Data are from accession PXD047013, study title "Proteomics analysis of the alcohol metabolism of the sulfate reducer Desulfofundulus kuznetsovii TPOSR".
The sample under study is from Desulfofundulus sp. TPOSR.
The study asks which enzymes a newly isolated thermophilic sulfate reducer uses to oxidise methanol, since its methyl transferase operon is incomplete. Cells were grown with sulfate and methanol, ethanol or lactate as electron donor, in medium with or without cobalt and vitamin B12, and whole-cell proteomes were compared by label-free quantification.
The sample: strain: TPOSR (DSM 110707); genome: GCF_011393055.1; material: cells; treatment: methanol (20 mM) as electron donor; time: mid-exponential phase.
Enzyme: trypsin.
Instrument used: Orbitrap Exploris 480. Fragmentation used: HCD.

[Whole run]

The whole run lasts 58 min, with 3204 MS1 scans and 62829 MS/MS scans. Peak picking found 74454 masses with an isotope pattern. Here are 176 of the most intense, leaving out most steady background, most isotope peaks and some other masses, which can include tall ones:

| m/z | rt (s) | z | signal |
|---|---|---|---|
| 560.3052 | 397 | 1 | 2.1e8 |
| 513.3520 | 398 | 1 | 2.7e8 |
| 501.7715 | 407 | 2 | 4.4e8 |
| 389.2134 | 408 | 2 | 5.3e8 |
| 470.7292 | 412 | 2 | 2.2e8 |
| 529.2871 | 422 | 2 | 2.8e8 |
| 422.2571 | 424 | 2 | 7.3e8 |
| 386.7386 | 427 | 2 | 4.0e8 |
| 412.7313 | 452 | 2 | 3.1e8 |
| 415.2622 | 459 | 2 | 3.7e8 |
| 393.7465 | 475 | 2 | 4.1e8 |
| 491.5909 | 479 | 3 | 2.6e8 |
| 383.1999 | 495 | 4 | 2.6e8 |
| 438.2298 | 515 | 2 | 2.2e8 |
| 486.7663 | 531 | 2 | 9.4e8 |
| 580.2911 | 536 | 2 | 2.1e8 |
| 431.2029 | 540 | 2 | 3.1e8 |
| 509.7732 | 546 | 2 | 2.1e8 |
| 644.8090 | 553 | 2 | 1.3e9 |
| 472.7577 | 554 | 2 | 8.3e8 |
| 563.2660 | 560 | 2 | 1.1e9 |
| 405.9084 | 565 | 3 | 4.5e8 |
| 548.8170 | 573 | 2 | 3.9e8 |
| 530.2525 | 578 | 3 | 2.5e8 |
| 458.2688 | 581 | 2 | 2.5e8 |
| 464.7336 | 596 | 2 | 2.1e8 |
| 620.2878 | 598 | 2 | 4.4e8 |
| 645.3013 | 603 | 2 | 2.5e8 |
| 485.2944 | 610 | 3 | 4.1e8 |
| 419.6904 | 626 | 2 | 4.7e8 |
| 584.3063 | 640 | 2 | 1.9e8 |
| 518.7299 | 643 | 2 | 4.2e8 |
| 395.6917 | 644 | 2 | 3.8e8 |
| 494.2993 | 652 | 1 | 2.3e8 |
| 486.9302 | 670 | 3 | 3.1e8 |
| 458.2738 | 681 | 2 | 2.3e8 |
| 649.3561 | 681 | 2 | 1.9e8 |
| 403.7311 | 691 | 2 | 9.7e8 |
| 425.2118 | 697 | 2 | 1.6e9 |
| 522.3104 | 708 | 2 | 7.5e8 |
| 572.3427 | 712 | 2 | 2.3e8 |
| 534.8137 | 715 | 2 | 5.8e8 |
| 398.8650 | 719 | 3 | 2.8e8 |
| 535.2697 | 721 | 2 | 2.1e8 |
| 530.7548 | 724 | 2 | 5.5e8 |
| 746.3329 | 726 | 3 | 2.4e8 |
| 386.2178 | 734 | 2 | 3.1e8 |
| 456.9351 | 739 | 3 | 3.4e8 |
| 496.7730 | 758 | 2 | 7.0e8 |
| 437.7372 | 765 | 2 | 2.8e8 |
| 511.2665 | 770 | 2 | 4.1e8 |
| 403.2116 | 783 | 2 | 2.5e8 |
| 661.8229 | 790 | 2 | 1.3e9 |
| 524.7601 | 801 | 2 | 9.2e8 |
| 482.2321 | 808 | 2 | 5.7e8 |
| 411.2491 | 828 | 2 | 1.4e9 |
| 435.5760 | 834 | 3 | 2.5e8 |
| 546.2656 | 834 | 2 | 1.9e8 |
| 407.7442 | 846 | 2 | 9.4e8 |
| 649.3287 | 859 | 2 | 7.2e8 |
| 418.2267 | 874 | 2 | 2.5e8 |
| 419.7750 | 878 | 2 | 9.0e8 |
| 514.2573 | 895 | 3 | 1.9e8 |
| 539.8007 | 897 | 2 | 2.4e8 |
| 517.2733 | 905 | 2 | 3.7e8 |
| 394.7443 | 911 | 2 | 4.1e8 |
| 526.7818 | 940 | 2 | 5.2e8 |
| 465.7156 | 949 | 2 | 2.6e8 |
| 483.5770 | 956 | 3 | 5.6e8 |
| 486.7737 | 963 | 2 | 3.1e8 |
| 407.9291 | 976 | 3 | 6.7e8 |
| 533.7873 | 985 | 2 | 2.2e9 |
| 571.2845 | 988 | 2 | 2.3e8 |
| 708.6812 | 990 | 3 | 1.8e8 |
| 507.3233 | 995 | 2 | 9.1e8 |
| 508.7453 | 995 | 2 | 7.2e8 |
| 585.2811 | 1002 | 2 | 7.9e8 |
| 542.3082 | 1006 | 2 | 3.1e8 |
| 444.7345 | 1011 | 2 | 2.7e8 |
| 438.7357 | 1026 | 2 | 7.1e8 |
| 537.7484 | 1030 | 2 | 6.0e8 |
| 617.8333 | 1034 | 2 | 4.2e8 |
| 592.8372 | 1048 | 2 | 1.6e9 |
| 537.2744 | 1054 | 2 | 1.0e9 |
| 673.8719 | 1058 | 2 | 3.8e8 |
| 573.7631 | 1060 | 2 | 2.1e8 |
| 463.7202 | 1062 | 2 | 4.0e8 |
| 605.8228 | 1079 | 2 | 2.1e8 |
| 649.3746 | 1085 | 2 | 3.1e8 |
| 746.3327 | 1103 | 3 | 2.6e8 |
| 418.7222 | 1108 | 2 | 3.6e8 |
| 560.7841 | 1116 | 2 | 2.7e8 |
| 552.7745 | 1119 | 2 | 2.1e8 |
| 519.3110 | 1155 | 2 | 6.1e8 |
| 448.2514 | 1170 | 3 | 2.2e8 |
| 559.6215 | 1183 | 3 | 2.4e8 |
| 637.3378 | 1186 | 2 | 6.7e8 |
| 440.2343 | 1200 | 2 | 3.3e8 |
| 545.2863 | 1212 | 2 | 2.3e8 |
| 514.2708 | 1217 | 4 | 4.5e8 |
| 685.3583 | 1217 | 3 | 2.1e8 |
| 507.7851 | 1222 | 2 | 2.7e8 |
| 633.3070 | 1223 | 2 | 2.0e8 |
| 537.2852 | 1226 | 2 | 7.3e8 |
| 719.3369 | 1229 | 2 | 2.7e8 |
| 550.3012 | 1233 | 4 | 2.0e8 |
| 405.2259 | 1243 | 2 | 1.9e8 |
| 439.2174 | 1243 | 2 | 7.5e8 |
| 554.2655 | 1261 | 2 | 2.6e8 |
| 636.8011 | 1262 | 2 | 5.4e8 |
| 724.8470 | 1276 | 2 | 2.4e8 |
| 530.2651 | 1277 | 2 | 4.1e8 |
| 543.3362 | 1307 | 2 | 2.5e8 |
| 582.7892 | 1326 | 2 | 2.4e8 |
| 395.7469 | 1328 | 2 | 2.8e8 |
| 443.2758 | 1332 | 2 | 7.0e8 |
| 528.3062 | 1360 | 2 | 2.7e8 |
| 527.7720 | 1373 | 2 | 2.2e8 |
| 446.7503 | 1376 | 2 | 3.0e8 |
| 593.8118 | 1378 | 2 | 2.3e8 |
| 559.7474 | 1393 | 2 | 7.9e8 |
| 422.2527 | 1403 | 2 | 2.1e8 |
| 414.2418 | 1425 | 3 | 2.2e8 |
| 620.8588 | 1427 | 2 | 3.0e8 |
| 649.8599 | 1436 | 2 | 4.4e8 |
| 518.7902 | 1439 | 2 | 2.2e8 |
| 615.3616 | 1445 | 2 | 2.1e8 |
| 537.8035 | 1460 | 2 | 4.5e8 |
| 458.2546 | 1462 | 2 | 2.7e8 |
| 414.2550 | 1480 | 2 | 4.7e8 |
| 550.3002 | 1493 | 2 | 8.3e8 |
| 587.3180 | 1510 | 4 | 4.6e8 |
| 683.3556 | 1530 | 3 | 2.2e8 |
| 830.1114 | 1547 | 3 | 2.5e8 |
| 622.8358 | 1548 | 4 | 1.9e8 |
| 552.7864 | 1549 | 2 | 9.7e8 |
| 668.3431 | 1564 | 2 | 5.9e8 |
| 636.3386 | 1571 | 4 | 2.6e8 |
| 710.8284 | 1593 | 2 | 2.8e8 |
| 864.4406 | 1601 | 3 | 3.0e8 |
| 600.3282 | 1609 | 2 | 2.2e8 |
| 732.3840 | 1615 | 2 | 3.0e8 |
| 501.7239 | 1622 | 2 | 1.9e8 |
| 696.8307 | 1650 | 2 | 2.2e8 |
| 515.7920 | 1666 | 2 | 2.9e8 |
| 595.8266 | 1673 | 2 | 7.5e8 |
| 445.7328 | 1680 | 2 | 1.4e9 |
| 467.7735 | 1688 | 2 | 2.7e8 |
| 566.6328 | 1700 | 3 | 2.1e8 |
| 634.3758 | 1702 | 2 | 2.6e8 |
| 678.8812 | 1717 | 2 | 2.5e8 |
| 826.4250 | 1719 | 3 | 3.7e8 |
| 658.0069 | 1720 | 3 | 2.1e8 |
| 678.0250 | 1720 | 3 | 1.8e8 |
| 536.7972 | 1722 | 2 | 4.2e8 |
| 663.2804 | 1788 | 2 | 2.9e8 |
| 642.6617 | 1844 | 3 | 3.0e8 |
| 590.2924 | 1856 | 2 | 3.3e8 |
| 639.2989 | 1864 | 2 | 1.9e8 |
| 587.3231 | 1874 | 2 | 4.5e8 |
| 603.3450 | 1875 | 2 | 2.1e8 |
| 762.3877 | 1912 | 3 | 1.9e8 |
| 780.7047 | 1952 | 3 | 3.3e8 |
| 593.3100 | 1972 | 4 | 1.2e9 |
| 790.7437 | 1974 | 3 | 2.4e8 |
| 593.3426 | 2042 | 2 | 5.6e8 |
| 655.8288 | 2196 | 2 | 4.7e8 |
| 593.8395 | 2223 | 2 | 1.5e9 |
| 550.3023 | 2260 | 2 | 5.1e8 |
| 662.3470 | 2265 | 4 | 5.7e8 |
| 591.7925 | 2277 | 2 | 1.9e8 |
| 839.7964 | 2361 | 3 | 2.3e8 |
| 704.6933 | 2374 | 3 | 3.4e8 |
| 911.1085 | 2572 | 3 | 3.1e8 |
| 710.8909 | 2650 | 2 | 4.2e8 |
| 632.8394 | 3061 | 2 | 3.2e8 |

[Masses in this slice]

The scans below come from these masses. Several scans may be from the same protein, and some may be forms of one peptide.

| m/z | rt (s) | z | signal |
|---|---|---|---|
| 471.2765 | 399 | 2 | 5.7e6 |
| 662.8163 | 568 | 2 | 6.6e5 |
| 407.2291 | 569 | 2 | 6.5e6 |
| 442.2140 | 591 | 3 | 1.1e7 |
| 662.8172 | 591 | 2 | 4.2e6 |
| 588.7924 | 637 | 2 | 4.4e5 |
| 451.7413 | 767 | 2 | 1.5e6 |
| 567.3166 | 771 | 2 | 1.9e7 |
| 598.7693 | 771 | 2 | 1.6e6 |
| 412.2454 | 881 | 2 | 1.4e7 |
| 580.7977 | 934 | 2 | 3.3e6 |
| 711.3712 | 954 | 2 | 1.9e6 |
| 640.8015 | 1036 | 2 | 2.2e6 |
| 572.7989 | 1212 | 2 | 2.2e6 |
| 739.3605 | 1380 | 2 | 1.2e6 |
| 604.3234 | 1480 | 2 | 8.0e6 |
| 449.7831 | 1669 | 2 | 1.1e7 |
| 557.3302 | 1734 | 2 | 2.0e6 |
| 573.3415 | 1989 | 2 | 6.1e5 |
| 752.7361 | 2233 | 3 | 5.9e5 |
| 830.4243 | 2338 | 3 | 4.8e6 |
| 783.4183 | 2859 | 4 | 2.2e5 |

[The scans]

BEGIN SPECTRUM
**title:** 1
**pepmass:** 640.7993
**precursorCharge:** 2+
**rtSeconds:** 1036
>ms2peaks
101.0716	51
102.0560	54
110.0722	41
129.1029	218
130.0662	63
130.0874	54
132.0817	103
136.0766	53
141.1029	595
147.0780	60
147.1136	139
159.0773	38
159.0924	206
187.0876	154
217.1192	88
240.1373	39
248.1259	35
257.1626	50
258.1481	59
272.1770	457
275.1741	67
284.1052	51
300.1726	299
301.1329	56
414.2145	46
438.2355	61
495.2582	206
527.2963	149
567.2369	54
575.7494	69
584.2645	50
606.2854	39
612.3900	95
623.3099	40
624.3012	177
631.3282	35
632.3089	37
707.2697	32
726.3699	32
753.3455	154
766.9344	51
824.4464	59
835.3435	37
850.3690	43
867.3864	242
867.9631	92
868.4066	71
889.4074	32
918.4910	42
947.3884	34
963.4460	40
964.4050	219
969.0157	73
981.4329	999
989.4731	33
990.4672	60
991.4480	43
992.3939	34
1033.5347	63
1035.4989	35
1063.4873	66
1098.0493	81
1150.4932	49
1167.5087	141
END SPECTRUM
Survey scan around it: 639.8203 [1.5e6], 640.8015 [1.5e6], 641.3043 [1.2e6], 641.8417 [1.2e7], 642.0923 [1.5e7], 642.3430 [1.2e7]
Candidates, best first:
1. LWNNEEGYQK [fairly high]
Ion assignments:
Q immonium	101.0716
E immonium	102.0560
y1-H2O	129.1029
y1-NH3	130.0874
Y immonium	136.0766
y1	147.1136
W immonium	159.0924
y2-H2O	257.1626
y2-NH3	258.1481
a2	272.1770
y2	275.1741
b2	300.1726
internal WN	301.1329
b3	414.2145
y3	438.2355
y4	495.2582
y9-NH3 2+	575.7494
y9 2+	584.2645
y5-H2O	606.2854
y5	624.3012
y6	753.3455
y7-NH3	850.3690
y7	867.3864
y8-NH3	964.4050
y8	981.4329
y9-NH3	1150.4932
y9	1167.5087

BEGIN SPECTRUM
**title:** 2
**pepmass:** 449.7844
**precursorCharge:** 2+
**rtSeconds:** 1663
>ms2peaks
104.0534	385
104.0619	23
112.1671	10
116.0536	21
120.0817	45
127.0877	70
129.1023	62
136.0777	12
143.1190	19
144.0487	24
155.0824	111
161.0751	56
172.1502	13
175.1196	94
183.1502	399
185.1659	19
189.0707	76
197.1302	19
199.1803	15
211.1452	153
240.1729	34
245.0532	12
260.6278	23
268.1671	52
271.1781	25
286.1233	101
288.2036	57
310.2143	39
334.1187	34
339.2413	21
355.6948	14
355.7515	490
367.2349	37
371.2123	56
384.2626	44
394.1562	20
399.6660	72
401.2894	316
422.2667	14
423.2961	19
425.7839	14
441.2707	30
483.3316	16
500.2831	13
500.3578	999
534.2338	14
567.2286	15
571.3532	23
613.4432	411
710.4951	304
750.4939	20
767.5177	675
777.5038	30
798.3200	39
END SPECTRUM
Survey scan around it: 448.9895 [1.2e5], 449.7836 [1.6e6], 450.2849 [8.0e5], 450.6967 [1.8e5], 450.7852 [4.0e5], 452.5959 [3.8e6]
Candidates, best first:
1. MGPIVIIR [high]
Ion assignments:
M immonium	104.0534
internal GP-CO	127.0877
internal GP	155.0824
a2	161.0751
y1	175.1196
internal PI-CO	183.1502
b2	189.0707
internal PI	211.1452
internal GPI	268.1671
y2-NH3	271.1781
b3	286.1233
y2	288.2036
internal PIV	310.2143
y6 2+	355.7515
internal GPIV	367.2349
y7 2+	384.2626
y3	401.2894
internal PIVI	423.2961
parent-NH3 2+	441.2707
y4-NH3	483.3316
y4	500.3578
y5	613.4432
y6	710.4951
y7-NH3	750.4939
y7	767.5177

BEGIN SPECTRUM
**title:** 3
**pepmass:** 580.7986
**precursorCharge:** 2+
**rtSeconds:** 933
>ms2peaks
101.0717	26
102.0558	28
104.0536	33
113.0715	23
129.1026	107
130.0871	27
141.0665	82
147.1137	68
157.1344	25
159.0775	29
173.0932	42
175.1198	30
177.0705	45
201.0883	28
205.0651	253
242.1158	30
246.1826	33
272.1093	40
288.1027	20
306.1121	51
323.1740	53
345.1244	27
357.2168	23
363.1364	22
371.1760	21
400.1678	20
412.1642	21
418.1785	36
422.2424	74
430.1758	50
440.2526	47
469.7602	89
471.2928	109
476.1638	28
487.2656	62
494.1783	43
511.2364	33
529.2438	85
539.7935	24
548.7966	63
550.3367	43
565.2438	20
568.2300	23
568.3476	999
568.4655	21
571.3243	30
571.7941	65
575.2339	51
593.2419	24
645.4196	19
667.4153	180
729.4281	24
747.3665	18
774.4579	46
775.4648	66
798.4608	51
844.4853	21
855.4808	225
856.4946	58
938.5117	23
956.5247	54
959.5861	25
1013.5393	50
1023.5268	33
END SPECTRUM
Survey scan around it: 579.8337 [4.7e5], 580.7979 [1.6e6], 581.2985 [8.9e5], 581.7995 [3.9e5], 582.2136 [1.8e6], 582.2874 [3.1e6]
Candidates, best first:
1. M[Oxidation]GTGMVPPQVK [high]
Ion assignments:
Q immonium	101.0717
M immonium	104.0536
y1-H2O	129.1026
y1-NH3	130.0871
b2-CH4SO	141.0665
y1	147.1137
internal GT	159.0775
a2	177.0705
b2	205.0651
b3-CH4SO	242.1158
y2	246.1826
b3-H2O	288.1027
b3	306.1121
internal PPQ	323.1740
b4-H2O	345.1244
y3-NH3	357.2168
b4	363.1364
internal VPPQ	422.2424
b5-CH4SO	430.1758
y9-H2O 2+	469.7602
y4	471.2928
b5-H2O	476.1638
b5	494.1783
b6-CH4SO	529.2438
parent-CH4SO 2+	548.7966
y5	568.3476
parent-H2O 2+	571.7941
b6-H2O	575.2339
b6	593.2419
y6	667.4153
y7	798.4608
y8	855.4808
y9-H2O	938.5117
y9	956.5247
y10	1013.5393

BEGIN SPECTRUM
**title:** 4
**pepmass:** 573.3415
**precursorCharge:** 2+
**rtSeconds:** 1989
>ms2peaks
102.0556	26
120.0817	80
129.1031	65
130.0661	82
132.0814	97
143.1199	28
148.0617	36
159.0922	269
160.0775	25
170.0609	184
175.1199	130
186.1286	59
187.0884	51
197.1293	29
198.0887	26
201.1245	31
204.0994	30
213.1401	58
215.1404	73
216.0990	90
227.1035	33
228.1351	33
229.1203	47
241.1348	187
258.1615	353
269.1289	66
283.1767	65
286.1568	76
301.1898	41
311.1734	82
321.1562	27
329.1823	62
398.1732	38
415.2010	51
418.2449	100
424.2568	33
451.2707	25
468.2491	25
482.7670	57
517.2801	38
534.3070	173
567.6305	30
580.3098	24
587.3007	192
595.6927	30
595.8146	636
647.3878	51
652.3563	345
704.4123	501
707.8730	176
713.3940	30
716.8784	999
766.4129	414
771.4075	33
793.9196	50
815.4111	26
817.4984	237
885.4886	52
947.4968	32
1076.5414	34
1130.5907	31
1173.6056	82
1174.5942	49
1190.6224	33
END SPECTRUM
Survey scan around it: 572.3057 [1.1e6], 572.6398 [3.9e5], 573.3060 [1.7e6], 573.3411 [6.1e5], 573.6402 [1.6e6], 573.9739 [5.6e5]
Candidates, best first:
1. GGTLLGLPVYR [high]
Ion assignments:
y1	175.1199
b3-H2O	198.0887
b3	216.0990
a4	301.1898
b4-H2O	311.1734
y2-NH3	321.1562
b4	329.1823
b5-H2O	424.2568
y4-NH3	517.2801
y4	534.3070
y5	647.3878
y6	704.4123
y7	817.4984

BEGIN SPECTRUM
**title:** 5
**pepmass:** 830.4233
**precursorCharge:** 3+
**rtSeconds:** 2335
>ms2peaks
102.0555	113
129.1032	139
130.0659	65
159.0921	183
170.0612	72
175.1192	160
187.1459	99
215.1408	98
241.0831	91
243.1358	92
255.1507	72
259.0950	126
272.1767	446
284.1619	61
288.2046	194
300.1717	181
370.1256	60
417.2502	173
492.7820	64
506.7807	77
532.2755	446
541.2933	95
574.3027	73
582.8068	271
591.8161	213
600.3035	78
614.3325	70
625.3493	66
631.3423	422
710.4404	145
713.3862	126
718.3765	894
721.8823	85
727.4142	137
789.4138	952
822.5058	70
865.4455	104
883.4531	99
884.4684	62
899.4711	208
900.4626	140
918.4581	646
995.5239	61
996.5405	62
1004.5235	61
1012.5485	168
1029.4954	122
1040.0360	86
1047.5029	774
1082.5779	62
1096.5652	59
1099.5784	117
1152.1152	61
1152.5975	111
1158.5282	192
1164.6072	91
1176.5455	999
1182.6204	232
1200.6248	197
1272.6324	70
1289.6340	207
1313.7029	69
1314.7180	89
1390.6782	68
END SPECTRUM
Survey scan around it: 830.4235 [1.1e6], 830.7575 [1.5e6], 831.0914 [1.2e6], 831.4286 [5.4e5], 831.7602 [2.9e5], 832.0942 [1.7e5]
Candidates, best first:
1. WIGKELGDLSTIEEEASVDEIR [high]
Ion assignments:
E immonium	102.0555
W immonium	159.0921
y1	175.1192
internal TI-CO	187.1459
internal TI	215.1408
internal EE-H2O	241.0831
internal EL	243.1358
internal EE	259.0950
a2	272.1767
y2	288.2046
b2	300.1717
y3	417.2502
b9 2+	506.7807
y4	532.2755
b10-H2O 2+	541.2933
b11-H2O 2+	591.8161
b5	614.3325
y5	631.3423
y6	718.3765
b13 2+	721.8823
b6	727.4142
y7	789.4138
b8	899.4711
y8	918.4581
b9-NH3	995.5239
b9	1012.5485
y9-H2O	1029.4954
y9	1047.5029
b10	1099.5784
y10-H2O	1158.5282
y10	1176.5455
b11-H2O	1182.6204
b11	1200.6248
y11	1289.6340
b12	1313.7029
y12	1390.6782

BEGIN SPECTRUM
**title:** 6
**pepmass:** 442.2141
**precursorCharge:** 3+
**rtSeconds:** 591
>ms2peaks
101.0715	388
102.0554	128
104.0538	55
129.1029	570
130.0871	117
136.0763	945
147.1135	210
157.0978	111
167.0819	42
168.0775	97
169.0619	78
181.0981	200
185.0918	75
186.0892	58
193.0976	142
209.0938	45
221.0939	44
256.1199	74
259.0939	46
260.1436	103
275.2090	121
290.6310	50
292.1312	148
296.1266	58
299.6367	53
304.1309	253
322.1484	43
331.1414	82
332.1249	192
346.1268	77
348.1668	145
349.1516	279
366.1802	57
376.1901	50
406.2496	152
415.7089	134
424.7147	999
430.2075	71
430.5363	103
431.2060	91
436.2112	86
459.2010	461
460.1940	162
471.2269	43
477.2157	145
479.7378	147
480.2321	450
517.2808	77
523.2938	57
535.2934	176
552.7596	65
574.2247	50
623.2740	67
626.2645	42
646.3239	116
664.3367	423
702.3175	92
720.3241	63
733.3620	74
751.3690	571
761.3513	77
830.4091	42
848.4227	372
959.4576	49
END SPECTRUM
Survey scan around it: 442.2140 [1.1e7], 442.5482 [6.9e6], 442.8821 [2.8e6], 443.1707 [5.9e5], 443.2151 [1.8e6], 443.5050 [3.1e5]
Candidates, best first:
1. QGYQPSEEMKK [high]
Ion assignments:
a1	101.0715
E immonium	102.0554
M immonium	104.0538
y1-H2O	129.1029
y1-NH3	130.0871
Y immonium	136.0763
y1	147.1135
internal PS-CO	157.0978
internal PS-H2O	167.0819
b2-H2O	168.0775
b2-NH3	169.0619
internal PS	185.0918
b2	186.0892
internal GY-CO	193.0976
internal GY	221.0939
internal EE	259.0939
internal MK	260.1436
y2	275.2090
internal YQ	292.1312
b3-H2O	331.1414
b3-NH3	332.1249
internal SEE	346.1268
b3	349.1516
y6 2+	376.1901
y3	406.2496
y7-H2O 2+	415.7089
y7 2+	424.7147
parent-H2O 3+	436.2112
b4-H2O	459.2010
b4	477.2157
y8-H2O 2+	479.7378
y8-NH3 2+	480.2321
y4-H2O	517.2808
y4	535.2934
internal PSEEM	574.2247
y5-H2O	646.3239
y5	664.3367
internal PSEEMK	702.3175
y6-H2O	733.3620
y6	751.3690
y7-H2O	830.4091
y7	848.4227
y8-NH3	959.4576

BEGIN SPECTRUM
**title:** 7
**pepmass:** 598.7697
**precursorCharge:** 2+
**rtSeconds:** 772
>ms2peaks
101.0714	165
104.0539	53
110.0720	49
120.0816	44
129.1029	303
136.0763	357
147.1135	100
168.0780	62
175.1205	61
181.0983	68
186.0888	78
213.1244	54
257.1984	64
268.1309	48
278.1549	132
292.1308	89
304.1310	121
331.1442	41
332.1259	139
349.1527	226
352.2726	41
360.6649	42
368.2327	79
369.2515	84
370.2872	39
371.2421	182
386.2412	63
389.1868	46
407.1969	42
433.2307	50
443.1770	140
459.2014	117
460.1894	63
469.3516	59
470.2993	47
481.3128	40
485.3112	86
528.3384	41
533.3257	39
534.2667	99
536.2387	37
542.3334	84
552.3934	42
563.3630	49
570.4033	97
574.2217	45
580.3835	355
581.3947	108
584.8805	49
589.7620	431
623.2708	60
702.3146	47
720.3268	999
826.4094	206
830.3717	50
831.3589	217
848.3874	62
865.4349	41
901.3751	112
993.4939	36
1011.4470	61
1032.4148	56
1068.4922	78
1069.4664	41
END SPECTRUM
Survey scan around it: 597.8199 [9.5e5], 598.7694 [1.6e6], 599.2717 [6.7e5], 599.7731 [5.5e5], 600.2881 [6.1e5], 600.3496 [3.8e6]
Against scan 6, the neutral mass is about 128.10 Da lighter. Shared peaks include scan 6's b2, b3 and y1. Moved by the same mass: that scan's y3 to 278.1549 (y2 here), y4 to 407.1969 (y3 here), y5 to 536.2387 (y4 here), y6 to 623.2708 (y5 here), y7 to 720.3268 (y6 here).
Candidates, best first:
1. QGYQPSEEMK [high]
Ion assignments:
a1	101.0714
M immonium	104.0539
y1-H2O	129.1029
Y immonium	136.0763
y1	147.1135
b2-H2O	168.0780
b2	186.0888
y2	278.1549
internal YQ	292.1308
b3-H2O	331.1442
b3-NH3	332.1259
b3	349.1527
y6 2+	360.6649
y3-H2O	389.1868
y3	407.1969
internal PSEE	443.1770
b4-H2O	459.2014
b4-NH3	460.1894
y4	536.2387
internal PSEEM	574.2217
parent-H2O 2+	589.7620
y5	623.2708
y6-H2O	702.3146
y6	720.3268
y7-H2O	830.3717
y7-NH3	831.3589
y7	848.3874
b8-H2O	901.3751
y8	1011.4470
b9-H2O	1032.4148

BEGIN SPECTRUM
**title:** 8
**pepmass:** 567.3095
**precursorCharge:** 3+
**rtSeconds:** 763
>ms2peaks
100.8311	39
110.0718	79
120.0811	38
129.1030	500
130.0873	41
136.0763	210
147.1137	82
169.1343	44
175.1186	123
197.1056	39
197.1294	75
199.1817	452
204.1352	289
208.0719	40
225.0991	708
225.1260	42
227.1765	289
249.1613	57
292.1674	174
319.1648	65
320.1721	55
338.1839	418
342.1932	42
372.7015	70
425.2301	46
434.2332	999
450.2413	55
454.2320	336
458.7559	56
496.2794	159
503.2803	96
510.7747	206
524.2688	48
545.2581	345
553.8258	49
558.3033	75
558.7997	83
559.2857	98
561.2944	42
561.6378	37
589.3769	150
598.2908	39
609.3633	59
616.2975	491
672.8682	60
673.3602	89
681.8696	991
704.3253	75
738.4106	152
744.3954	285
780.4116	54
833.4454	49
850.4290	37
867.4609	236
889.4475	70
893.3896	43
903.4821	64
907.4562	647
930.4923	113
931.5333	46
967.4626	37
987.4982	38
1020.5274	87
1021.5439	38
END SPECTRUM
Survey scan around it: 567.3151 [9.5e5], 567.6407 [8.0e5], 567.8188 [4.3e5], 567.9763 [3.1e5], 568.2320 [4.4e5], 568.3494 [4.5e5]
Candidates, best first:
1. SHLPVIADPSHGTGRR [fairly high]
Ion assignments:
H immonium	110.0718
internal PV-CO	169.1343
y1	175.1186
a2	197.1056
internal PV	197.1294
b2	225.0991
b3-H2O	320.1721
b3	338.1839
y6 2+	342.1932
y8-H2O 2+	425.2301
y8 2+	434.2332
internal PVIAD	496.2794
parent-NH3 3+	561.6378
y13-H2O 2+	672.8682
y13-NH3 2+	673.3602
y13 2+	681.8696
y14 2+	738.4106
b8	833.4454
y8-NH3	850.4290
y8	867.4609

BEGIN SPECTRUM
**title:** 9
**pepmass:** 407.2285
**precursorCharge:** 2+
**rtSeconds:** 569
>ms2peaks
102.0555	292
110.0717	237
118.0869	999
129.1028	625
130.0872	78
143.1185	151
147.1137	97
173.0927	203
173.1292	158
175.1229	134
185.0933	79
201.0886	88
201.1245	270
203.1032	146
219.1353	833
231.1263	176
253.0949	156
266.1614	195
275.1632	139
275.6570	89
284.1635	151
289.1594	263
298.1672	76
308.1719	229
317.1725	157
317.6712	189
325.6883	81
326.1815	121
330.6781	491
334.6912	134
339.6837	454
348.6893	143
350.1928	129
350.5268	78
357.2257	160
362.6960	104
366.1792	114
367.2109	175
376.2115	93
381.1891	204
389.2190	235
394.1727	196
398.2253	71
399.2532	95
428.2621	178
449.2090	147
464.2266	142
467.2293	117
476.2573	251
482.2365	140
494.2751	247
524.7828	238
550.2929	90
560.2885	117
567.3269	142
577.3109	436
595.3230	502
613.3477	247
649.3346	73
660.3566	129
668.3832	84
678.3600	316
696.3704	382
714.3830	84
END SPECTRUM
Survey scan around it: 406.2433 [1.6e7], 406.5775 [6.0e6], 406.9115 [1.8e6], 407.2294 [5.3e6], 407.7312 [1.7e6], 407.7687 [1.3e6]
Candidates, best first:
1. KHDLTTV [fairly high]
Ion assignments:
H immonium	110.0717
y1	118.0869
internal TT-H2O	185.0933
y2-H2O	201.1245
internal TT	203.1032
y2	219.1353
internal HD	253.0949
b2	266.1614
b5-H2O 2+	289.1594
b5 2+	298.1672
b6-H2O 2+	339.6837
b6 2+	348.6893
internal HDL	366.1792
b3	381.1891
parent-H2O 2+	398.2253
internal HDLT	467.2293
b4	494.2751
a5	567.3269
b5-H2O	577.3109
b5	595.3230
b6-H2O	678.3600
b6	696.3704

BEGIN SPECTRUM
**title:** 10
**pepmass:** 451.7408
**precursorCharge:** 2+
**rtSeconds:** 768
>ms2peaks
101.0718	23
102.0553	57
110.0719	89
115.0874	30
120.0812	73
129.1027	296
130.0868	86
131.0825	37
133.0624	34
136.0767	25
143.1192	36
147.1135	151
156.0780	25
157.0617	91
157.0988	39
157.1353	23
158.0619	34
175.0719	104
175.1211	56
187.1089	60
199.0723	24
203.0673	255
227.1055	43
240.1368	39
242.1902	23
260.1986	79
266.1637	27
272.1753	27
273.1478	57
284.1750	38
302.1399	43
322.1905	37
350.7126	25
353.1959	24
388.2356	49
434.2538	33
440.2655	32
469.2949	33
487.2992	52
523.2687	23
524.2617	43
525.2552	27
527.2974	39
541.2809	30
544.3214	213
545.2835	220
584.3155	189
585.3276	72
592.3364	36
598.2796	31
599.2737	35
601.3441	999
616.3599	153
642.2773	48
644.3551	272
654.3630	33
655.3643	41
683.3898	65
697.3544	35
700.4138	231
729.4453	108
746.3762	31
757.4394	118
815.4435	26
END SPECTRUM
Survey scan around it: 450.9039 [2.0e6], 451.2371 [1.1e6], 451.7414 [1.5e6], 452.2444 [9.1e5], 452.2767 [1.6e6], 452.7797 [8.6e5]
Candidates, best first:
1. SDVGGVRVN [high]
Ion assignments:
internal VG-CO	129.1027
y1	133.0624
internal VG	157.0988
a2	175.0719
b2	203.0673
b3	302.1399
y7 2+	350.7126
y3	388.2356
y4-H2O	469.2949
y4	487.2992
y5-NH3	527.2974
y5	544.3214
y6-NH3	584.3155
y6	601.3441
y7-NH3	683.3898
y7	700.4138
y8	815.4435

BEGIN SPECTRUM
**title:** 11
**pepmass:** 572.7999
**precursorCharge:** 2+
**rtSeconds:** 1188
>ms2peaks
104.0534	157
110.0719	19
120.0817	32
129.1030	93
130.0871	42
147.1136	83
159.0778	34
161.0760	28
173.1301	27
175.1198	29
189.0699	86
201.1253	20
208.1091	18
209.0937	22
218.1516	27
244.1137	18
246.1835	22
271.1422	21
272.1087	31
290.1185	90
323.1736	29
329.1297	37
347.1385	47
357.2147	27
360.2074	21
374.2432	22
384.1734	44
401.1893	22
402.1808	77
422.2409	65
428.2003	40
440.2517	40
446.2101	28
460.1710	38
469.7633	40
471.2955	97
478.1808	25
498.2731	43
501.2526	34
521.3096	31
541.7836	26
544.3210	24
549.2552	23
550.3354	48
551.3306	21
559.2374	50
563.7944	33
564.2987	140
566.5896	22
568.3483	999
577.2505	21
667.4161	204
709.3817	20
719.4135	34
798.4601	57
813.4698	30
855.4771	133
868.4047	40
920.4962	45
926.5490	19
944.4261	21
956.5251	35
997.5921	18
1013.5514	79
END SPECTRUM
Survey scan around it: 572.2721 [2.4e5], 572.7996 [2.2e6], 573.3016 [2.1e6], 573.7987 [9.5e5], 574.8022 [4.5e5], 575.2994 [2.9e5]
Against scan 3, this peptide measures about 16.00 Da lighter. Shared peaks include that scan's y2, y4, y5, y6, y7, y8, y9 and y10. Moved by the same mass: that scan's b2 to 189.0699, b3 to 290.1185, b4 to 347.1385, b5 to 478.1808, b6 to 577.2505.
Candidates, best first:
1. MGTGMVPPQVK [high]
Ion assignments:
M immonium	104.0534
y1-H2O	129.1030
y1-NH3	130.0871
y1	147.1136
internal GT	159.0778
a2	161.0760
b2	189.0699
y2	246.1835
b3-H2O	272.1087
b3	290.1185
internal PPQ	323.1736
b4-H2O	329.1297
b4	347.1385
y3-NH3	357.2147
y3	374.2432
internal VPPQ	422.2409
b5-H2O	460.1710
y9-H2O 2+	469.7633
y4	471.2955
b5	478.1808
y10-H2O 2+	498.2731
a6	549.2552
b6-H2O	559.2374
parent-H2O 2+	563.7944
y5	568.3483
b6	577.2505
y6	667.4161
y7	798.4601
y8	855.4771
y9	956.5251
y10	1013.5514

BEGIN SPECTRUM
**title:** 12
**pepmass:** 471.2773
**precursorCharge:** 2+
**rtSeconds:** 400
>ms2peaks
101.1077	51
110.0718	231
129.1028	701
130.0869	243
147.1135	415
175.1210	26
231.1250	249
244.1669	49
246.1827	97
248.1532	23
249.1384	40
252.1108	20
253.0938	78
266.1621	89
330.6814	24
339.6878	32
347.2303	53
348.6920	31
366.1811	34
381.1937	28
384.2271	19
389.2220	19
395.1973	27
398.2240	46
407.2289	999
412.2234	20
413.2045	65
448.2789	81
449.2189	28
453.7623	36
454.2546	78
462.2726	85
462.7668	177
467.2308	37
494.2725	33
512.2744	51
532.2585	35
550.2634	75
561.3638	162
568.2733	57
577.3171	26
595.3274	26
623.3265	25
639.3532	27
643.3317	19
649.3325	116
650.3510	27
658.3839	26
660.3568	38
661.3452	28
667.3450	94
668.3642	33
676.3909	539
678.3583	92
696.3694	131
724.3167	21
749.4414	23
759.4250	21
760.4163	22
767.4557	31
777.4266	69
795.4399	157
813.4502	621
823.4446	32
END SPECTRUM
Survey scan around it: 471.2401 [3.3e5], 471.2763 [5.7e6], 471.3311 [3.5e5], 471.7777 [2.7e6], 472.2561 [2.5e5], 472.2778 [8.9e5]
Compared with scan 9, this peptide measures about 128.10 Da heavier. Recurring here: that scan's b2, b3, b4, b5, b6 and b6 2+. Moved by the same mass: that scan's y1 to 246.1827 (y2 here), y2 to 347.2303 (y3 here).
Candidates, best first:
1. KHDLTTVK [high]
Ion assignments:
a1	101.1077
H immonium	110.0718
y1-H2O	129.1028
y1-NH3	130.0869
y1	147.1135
y2	246.1827
b2-H2O	248.1532
b2-NH3	249.1384
internal HD	253.0938
b2	266.1621
b6-H2O 2+	339.6878
y3	347.2303
b6 2+	348.6920
internal HDL	366.1811
b3	381.1937
b7-H2O 2+	389.2220
b7 2+	398.2240
y7 2+	407.2289
y4	448.2789
parent-H2O 2+	462.2726
parent-NH3 2+	462.7668
internal HDLT	467.2308
b4	494.2725
y5	561.3638
b5-H2O	577.3171
b5	595.3274
y6-H2O	658.3839
y6	676.3909
b6-H2O	678.3583
b6	696.3694
b7-H2O	777.4266
b7	795.4399
y7	813.4502

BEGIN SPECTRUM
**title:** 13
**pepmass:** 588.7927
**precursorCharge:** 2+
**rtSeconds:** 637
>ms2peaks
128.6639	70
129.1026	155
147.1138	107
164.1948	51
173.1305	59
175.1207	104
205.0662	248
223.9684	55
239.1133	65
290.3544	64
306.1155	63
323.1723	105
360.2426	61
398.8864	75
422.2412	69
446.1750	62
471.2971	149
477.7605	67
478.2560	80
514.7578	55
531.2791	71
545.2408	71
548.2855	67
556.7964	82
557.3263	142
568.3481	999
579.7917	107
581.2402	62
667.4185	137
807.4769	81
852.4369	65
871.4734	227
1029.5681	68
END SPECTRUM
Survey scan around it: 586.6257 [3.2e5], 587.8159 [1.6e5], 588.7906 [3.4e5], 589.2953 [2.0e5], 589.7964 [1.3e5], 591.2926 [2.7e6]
Compared with scan 3, the neutral mass is about 15.99 Da heavier. Recurring here: that scan's b2, b3, y1, y4, y5 and y6. Moved by the same mass: scan 3's y8 to 871.4734.
Candidates, best first:
1. M[Oxidation]GTGM[Oxidation]VPPQVK [high]
Ion assignments:
y1-H2O	129.1026
y1	147.1138
b2	205.0662
b3	306.1155
internal PPQ	323.1723
internal VPPQ	422.2412
b5-CH4SO	446.1750
y4	471.2971
y9-H2O 2+	477.7605
y9-NH3 2+	478.2560
b6-CH4SO	545.2408
parent-CH4SO 2+	556.7964
y5	568.3481
parent-H2O 2+	579.7917
y6	667.4185
y8-CH4SO	807.4769
y8	871.4734

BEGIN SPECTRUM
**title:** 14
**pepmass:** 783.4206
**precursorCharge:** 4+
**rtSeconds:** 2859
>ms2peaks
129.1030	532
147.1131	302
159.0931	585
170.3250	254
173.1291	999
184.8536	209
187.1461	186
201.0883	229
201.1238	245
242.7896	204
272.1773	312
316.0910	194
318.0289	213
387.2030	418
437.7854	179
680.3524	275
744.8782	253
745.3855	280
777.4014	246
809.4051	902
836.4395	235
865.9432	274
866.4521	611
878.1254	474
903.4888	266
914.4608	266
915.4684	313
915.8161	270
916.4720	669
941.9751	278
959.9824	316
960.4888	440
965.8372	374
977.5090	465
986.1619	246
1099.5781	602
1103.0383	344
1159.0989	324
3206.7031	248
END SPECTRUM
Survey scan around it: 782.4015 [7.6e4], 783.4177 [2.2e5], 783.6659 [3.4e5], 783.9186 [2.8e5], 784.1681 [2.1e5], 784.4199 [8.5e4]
Candidates, best first:
1. SLWIGKELGDLSTIEEEASVDEIREAIK [fairly high]
Ion assignments:
y1-H2O	129.1030
y1	147.1131
W immonium	159.0931
a2	173.1291
internal EA	201.0883
b2	201.1238
b3	387.2030
y12 2+	680.3524
y13 2+	744.8782
y13 2+ iso1	745.3855
y14 2+	809.4051
y15 2+	865.9432
y25 3+	915.4684
y16 2+	916.4720
b17-H2O 2+	941.9751
y17 2+	959.9824
y17 2+ iso1	960.4888
y26 3+	977.5090
b10	1099.5781
y21 2+	1159.0989

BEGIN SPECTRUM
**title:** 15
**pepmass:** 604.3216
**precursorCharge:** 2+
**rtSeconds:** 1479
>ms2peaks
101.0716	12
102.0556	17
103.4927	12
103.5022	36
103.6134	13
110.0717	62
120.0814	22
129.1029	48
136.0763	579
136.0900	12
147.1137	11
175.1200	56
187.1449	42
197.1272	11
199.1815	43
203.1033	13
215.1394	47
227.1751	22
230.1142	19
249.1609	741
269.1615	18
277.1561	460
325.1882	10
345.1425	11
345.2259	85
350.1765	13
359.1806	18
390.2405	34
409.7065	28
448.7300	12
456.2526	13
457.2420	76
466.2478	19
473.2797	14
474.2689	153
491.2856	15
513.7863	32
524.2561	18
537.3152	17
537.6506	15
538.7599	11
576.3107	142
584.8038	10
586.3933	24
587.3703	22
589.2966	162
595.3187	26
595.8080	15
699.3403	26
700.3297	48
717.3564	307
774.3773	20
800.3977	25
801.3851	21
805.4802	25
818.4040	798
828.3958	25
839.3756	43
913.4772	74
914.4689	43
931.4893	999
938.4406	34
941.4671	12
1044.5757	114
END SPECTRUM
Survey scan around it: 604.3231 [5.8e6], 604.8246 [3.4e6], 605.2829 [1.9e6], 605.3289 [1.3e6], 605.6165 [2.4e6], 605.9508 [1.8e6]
Candidates, best first:
1. YLLTQDEGLR [high]
Ion assignments:
Q immonium	101.0716
E immonium	102.0556
Y immonium	136.0763
y1	175.1200
internal LT-CO	187.1449
internal LL-CO	199.1815
internal LT	215.1394
internal LL	227.1751
internal TQ	230.1142
a2	249.1609
b2	277.1561
internal TQD	345.1425
y3	345.2259
y6-H2O 2+	350.1765
y6 2+	359.1806
b3	390.2405
y7 2+	409.7065
y4-NH3	457.2420
y8 2+	466.2478
b4-H2O	473.2797
y4	474.2689
b4	491.2856
y9-H2O 2+	513.7863
y5	589.2966
parent-H2O 2+	595.3187
parent-NH3 2+	595.8080
y6-H2O	699.3403
y6-NH3	700.3297
y6	717.3564
y7-H2O	800.3977
y7-NH3	801.3851
y7	818.4040
y8-H2O	913.4772
y8-NH3	914.4689
y8	931.4893
y9	1044.5757

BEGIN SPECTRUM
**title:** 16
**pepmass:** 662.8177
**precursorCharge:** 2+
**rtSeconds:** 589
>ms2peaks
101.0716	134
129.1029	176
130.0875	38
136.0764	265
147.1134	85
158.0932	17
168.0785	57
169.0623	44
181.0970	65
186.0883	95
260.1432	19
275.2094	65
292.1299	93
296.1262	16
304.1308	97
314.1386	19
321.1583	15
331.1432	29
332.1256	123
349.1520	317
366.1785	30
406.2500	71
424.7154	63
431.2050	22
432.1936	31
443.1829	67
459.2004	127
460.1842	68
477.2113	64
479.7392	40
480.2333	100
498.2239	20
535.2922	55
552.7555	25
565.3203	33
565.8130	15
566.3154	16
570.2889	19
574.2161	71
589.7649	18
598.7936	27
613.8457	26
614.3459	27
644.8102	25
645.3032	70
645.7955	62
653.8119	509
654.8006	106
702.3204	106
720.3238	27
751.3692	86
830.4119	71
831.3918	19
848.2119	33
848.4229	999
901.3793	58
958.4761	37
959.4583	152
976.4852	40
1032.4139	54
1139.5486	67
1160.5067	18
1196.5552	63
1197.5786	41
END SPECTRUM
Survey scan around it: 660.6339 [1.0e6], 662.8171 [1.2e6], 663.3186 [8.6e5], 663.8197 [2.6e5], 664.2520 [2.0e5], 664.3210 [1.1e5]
The same neutral mass as scan 6, in a different charge state and at about the same time. Shared peaks include scan 6's b4, y1, y2, y3, y4, y6, y7 and y7 2+.
Candidates, best first:
1. QGYQPSEEMKK [high]
Ion assignments:
a1	101.0716
y1-H2O	129.1029
y1-NH3	130.0875
Y immonium	136.0764
y1	147.1134
a2	158.0932
b2-H2O	168.0785
b2-NH3	169.0623
b2	186.0883
internal MK	260.1432
y2	275.2094
internal YQ	292.1299
internal PSE-H2O	296.1262
internal PSE	314.1386
a3	321.1583
b3-H2O	331.1432
b3-NH3	332.1256
b3	349.1520
y3	406.2500
y7 2+	424.7154
internal PSEE	443.1829
b4-H2O	459.2004
b4-NH3	460.1842
b4	477.2113
y8-H2O 2+	479.7392
y8-NH3 2+	480.2333
y4	535.2922
b10 2+	589.7649
y10 2+	598.7936
parent-H2O 2+	653.8119
internal PSEEMK	702.3204
y6	751.3692
y7-H2O	830.4119
y7-NH3	831.3918
y7	848.4229
b8-H2O	901.3793
y8-H2O	958.4761
y8-NH3	959.4583
y8	976.4852
b9-H2O	1032.4139
y9	1139.5486
b10-H2O	1160.5067

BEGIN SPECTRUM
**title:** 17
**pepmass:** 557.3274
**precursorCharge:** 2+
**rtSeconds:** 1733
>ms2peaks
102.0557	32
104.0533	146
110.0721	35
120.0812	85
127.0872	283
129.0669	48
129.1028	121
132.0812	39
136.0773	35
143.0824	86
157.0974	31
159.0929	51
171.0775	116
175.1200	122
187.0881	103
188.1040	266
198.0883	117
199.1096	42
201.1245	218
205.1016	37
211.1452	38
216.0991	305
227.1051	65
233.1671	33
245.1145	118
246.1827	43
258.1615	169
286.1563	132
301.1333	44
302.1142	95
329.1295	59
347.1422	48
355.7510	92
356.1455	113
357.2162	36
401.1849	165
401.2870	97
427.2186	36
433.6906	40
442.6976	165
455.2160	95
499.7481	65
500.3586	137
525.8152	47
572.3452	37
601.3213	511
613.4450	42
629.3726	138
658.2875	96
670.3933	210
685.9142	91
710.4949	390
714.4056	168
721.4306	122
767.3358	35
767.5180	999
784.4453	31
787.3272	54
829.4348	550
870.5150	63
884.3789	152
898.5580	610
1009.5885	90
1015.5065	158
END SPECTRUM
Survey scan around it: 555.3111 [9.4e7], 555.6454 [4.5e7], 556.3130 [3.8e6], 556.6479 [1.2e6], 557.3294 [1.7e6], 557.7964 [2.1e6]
Compared with scan 2, this peptide measures about 215.09 Da heavier. The peaks in common include that scan's y1, y3, y4, y5, y6, y6 2+ and y7.
Candidates, best first:
1. NTMGPIVIIR [high]
Ion assignments:
M immonium	104.0533
y1	175.1200
a2	188.1040
b2-H2O	198.0883
b2	216.0991
b3-H2O	329.1295
b3	347.1422
y6 2+	355.7510
y3	401.2870
y4	500.3586
y5	613.4450
y6	710.4949
y7	767.5180
y8	898.5580

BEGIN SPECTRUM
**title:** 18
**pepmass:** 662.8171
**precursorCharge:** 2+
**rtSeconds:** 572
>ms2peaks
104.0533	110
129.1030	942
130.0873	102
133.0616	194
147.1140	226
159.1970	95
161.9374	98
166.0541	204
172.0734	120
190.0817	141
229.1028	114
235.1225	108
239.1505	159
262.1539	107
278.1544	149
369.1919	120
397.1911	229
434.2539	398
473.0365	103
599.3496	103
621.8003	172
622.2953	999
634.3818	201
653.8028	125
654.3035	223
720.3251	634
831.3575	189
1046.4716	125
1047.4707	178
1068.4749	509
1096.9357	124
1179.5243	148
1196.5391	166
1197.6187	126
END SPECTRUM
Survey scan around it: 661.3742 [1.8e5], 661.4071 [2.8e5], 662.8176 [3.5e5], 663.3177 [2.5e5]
Relative to scan 7, the neutral mass is about 128.09 Da heavier. Shared peaks include scan 7's y1, y2 and y6.
Candidates, best first:
1. KQGYQPSEEMK [high]
Ion assignments:
M immonium	104.0533
y1-H2O	129.1030
y1-NH3	130.0873
y1	147.1140
b2-H2O	239.1505
y2	278.1544
parent-H2O 2+	653.8028
parent-NH3 2+	654.3035
y6	720.3251
y7-NH3	831.3575
b9	1047.4707
y9	1068.4749
y10-NH3	1179.5243
y10	1196.5391

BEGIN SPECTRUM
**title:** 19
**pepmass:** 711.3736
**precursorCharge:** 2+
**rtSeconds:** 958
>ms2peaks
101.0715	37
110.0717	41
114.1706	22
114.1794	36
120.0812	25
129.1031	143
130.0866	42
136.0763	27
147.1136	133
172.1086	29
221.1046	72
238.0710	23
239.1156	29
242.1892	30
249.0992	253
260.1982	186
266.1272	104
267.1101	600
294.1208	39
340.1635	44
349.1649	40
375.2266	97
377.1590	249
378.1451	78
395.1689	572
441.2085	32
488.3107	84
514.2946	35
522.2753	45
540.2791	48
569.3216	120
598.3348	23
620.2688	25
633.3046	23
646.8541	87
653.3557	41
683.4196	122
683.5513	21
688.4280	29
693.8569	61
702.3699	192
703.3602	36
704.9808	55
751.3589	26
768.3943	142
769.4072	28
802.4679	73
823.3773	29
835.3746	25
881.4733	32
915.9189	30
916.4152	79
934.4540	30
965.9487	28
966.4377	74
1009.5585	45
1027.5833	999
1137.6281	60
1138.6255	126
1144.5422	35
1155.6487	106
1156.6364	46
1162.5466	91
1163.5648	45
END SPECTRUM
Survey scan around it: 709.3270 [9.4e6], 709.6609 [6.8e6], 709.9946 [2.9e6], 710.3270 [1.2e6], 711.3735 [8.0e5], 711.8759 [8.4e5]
Candidates, best first:
1. EHQPQNTVIDLK [high]
Ion assignments:
Q immonium	101.0715
H immonium	110.0717
y1-H2O	129.1031
y1-NH3	130.0866
y1	147.1136
a2	239.1156
y2-H2O	242.1892
b2-H2O	249.0992
y2	260.1982
internal HQ	266.1272
b2	267.1101
internal PQN	340.1635
y3	375.2266
b3-H2O	377.1590
b3-NH3	378.1451
b3	395.1689
internal PQNT	441.2085
y4	488.3107
y9 2+	514.2946
internal PQNTV	540.2791
y10-H2O 2+	569.3216
y11 2+	646.8541
y6	688.4280
parent-H2O 2+	702.3699
y7	802.4679
b7	835.3746
y9	1027.5833
y10-H2O	1137.6281
y10-NH3	1138.6255
b10-H2O	1144.5422
y10	1155.6487
b10	1162.5466

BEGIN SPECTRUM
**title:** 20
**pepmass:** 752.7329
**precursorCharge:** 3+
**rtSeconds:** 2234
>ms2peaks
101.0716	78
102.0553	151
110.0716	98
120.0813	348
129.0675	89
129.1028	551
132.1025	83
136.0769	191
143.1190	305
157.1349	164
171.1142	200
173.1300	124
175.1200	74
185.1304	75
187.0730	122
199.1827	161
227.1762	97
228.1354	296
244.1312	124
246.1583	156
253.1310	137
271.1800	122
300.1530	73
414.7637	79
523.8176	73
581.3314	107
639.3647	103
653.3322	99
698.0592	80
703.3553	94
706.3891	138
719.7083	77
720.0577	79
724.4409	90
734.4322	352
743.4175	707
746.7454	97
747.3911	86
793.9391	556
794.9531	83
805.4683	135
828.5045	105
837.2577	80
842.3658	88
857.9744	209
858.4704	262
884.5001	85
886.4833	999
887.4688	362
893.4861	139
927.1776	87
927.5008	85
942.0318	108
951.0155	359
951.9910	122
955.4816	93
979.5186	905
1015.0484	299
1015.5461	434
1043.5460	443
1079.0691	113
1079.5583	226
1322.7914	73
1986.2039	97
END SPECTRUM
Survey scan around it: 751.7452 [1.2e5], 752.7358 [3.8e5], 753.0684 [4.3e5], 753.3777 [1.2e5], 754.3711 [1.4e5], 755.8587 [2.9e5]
Candidates, best first:
1. VAGAGEGQTPLNAFDRALLEAR [high]
Ion assignments:
Q immonium	101.0716
E immonium	102.0553
F immonium	120.0813
internal AG	129.0675
a2	143.1190
internal AL-CO	157.1349
b2	171.1142
y1	175.1200
internal AL	185.1304
internal GE	187.0730
internal LL-CO	199.1827
internal LL	227.1762
b3	228.1354
y2	246.1583
y7 2+	414.7637
y10 2+	581.3314
y21 3+	719.7083
y13 2+	743.4175
y14 2+	793.9391
y7	828.5045
y15 2+	857.9744
y15 2+ iso1	858.4704
y16 2+	886.4833
y17 2+	951.0155
y18 2+	979.5186
y19 2+	1015.0484
y19 2+ iso1	1015.5461
y20 2+	1043.5460
y21 2+	1079.0691

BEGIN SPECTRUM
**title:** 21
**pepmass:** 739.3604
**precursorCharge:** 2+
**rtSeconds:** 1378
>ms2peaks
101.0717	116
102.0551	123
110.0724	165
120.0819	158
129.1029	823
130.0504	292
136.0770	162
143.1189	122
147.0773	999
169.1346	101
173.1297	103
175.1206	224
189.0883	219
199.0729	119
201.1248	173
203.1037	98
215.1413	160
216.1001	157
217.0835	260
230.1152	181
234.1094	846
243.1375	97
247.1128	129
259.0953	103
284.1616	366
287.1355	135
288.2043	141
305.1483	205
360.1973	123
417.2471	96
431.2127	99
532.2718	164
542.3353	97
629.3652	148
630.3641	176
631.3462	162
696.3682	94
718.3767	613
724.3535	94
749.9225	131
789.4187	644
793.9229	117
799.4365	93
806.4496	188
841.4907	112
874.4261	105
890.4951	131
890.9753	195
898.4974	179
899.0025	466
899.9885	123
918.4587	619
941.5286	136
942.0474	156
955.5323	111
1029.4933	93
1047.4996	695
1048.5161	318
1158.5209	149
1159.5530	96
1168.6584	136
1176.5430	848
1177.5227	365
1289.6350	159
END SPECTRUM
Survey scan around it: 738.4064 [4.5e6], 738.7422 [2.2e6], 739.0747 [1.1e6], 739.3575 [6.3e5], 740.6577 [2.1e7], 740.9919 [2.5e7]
Compared with scan 5, this peptide measures about 1011.54 Da lighter. Shared peaks include scan 5's y4, y5, y6, y7, y8, y9, y10 and y11. Moved by the same mass: scan 5's b11 to 189.0883 (b2 here).
Candidates, best first:
1. STIEEEASVDEIR [high]
Ion assignments:
E immonium	102.0551
y1	175.1206
b2	189.0883
b3-H2O	284.1616
y2	288.2043
y3	417.2471
b4	431.2127
y4	532.2718
y5	631.3462
y6	718.3767
y7	789.4187
y8	918.4587
y9-H2O	1029.4933
y9	1047.4996
y10-H2O	1158.5209
y10	1176.5430
y11	1289.6350

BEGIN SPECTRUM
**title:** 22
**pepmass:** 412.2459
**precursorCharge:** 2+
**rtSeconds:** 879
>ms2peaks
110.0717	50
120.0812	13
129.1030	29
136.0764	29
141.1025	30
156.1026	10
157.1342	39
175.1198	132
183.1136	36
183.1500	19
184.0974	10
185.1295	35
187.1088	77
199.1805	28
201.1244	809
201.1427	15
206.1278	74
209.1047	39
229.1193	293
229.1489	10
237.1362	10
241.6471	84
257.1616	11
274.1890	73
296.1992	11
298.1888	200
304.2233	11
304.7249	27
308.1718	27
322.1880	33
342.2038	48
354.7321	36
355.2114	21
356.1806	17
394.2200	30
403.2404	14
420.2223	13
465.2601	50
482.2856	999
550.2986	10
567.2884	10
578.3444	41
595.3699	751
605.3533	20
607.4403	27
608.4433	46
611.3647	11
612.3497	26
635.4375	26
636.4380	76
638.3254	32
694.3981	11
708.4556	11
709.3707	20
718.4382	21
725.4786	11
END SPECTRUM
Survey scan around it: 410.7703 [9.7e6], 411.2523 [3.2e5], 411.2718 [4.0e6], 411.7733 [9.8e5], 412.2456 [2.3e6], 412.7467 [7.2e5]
Candidates, best first:
1. DLIAHVR [medium]
Ion assignments:
H immonium	110.0717
internal IA-CO	157.1342
y1	175.1198
internal IA	185.1295
a2	201.1244
internal AH	209.1047
b2	229.1193
internal HV	237.1362
y4 2+	241.6471
y2-NH3	257.1616
y2	274.1890
y5 2+	298.1888
internal AHV	308.1718
internal IAH	322.1880
b3	342.2038
y6 2+	354.7321
y3-NH3	394.2200
parent-H2O 2+	403.2404
y4-NH3	465.2601
y4	482.2856
b5	550.2986
y5-NH3	578.3444
y5	595.3699
y6	708.4556

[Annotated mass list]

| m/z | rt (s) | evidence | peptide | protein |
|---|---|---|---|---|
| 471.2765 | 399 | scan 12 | KHDLTTVK | Acetyl-CoA synthetase (A0A1M6KFQ1) |
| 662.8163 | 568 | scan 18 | KQGYQPSEEMK | Acetyl-CoA synthetase (A0A1M6KFQ1) |
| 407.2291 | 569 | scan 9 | KHDLTTV | Acetyl-CoA synthetase (A0A1M6KFQ1) |
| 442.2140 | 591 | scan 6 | QGYQPSEEMKK | Acetyl-CoA synthetase (A0A1M6KFQ1) |
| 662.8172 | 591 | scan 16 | QGYQPSEEMKK | Acetyl-CoA synthetase (A0A1M6KFQ1) |
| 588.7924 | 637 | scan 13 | M[Oxidation]GTGM[Oxidation]VPPQVK | Acetyl-CoA synthetase (A0A1M6KFQ1) |
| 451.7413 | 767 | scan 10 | SDVGGVRVN | Acetyltransferase (A0A1M6BBU5) |
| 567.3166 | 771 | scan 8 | SHLPVIADPSHGTGRR | 3-deoxy-D-arabinoheptulosonate-7-phosphate synthase (A0A1M6HH68) |
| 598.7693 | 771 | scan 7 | QGYQPSEEMK | Acetyl-CoA synthetase (A0A1M6KFQ1) |
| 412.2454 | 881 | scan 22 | DLIAHVR (uncertain) | Acetyl-CoA synthetase (A0A1M6KFQ1), if the peptide is right |
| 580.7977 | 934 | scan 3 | M[Oxidation]GTGMVPPQVK | Acetyl-CoA synthetase (A0A1M6KFQ1) |
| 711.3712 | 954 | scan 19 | EHQPQNTVIDLK | 3-deoxy-D-arabinoheptulosonate-7-phosphate synthase (A0A1M6HH68) |
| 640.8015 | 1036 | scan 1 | LWNNEEGYQK | Acetyl-CoA synthetase (A0A1M6KFQ1) |
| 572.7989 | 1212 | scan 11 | MGTGMVPPQVK | Acetyl-CoA synthetase (A0A1M6KFQ1) |
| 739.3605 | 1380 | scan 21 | STIEEEASVDEIR | Acetyl-CoA synthetase (A0A1M6KFQ1) |
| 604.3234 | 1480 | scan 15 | YLLTQDEGLR | Acetyl-CoA synthetase (A0A1M6KFQ1) |
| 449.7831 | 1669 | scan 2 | MGPIVIIR | Acetyl-CoA synthetase (A0A1M6KFQ1) |
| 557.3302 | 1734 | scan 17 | NTMGPIVIIR | Acetyl-CoA synthetase (A0A1M6KFQ1) |
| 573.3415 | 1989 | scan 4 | GGTLLGLPVYR | Acetyltransferase (A0A1M6BBU5) |
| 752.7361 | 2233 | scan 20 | VAGAGEGQTPLNAFDRALLEAR | Pyruvoyl-dependent arginine decarboxylase AaxB (A0A1M6A6R4) |
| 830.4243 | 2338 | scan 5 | WIGKELGDLSTIEEEASVDEIR | Acetyl-CoA synthetase (A0A1M6KFQ1) |
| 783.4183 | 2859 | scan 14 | SLWIGKELGDLSTIEEEASVDEIREAIK | Acetyl-CoA synthetase (A0A1M6KFQ1) |

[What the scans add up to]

- Scans 1, 2, 3, 5, 6, 7, 9, 11, 12, 13, 14, 15, 16, 17, 18 and 21: 13 peptides of Acetyl-CoA synthetase (SAMN02745219_02866, A0A1M6KFQ1, Desulfofundulus thermosubterraneus). These scans cover residues 5-15, 173-182, 367-374, 473-482, 565-576, 584-593 and 616-643 of its 648 residues. Scan 22 may belong here too.
- Scans 4 and 10: 2 peptides of Acetyltransferase (SAMN02745219_00380, A0A1M6BBU5, Desulfofundulus thermosubterraneus). These scans cover residues 70-80 and 562-570 of its 722 residues.
- Scans 8 and 19: 2 peptides of 3-deoxy-D-arabinoheptulosonate-7-phosphate synthase (SAMN02745219_02015, A0A1M6HH68, Desulfofundulus thermosubterraneus). These scans cover residues 10-21 and 197-212 of its 273 residues.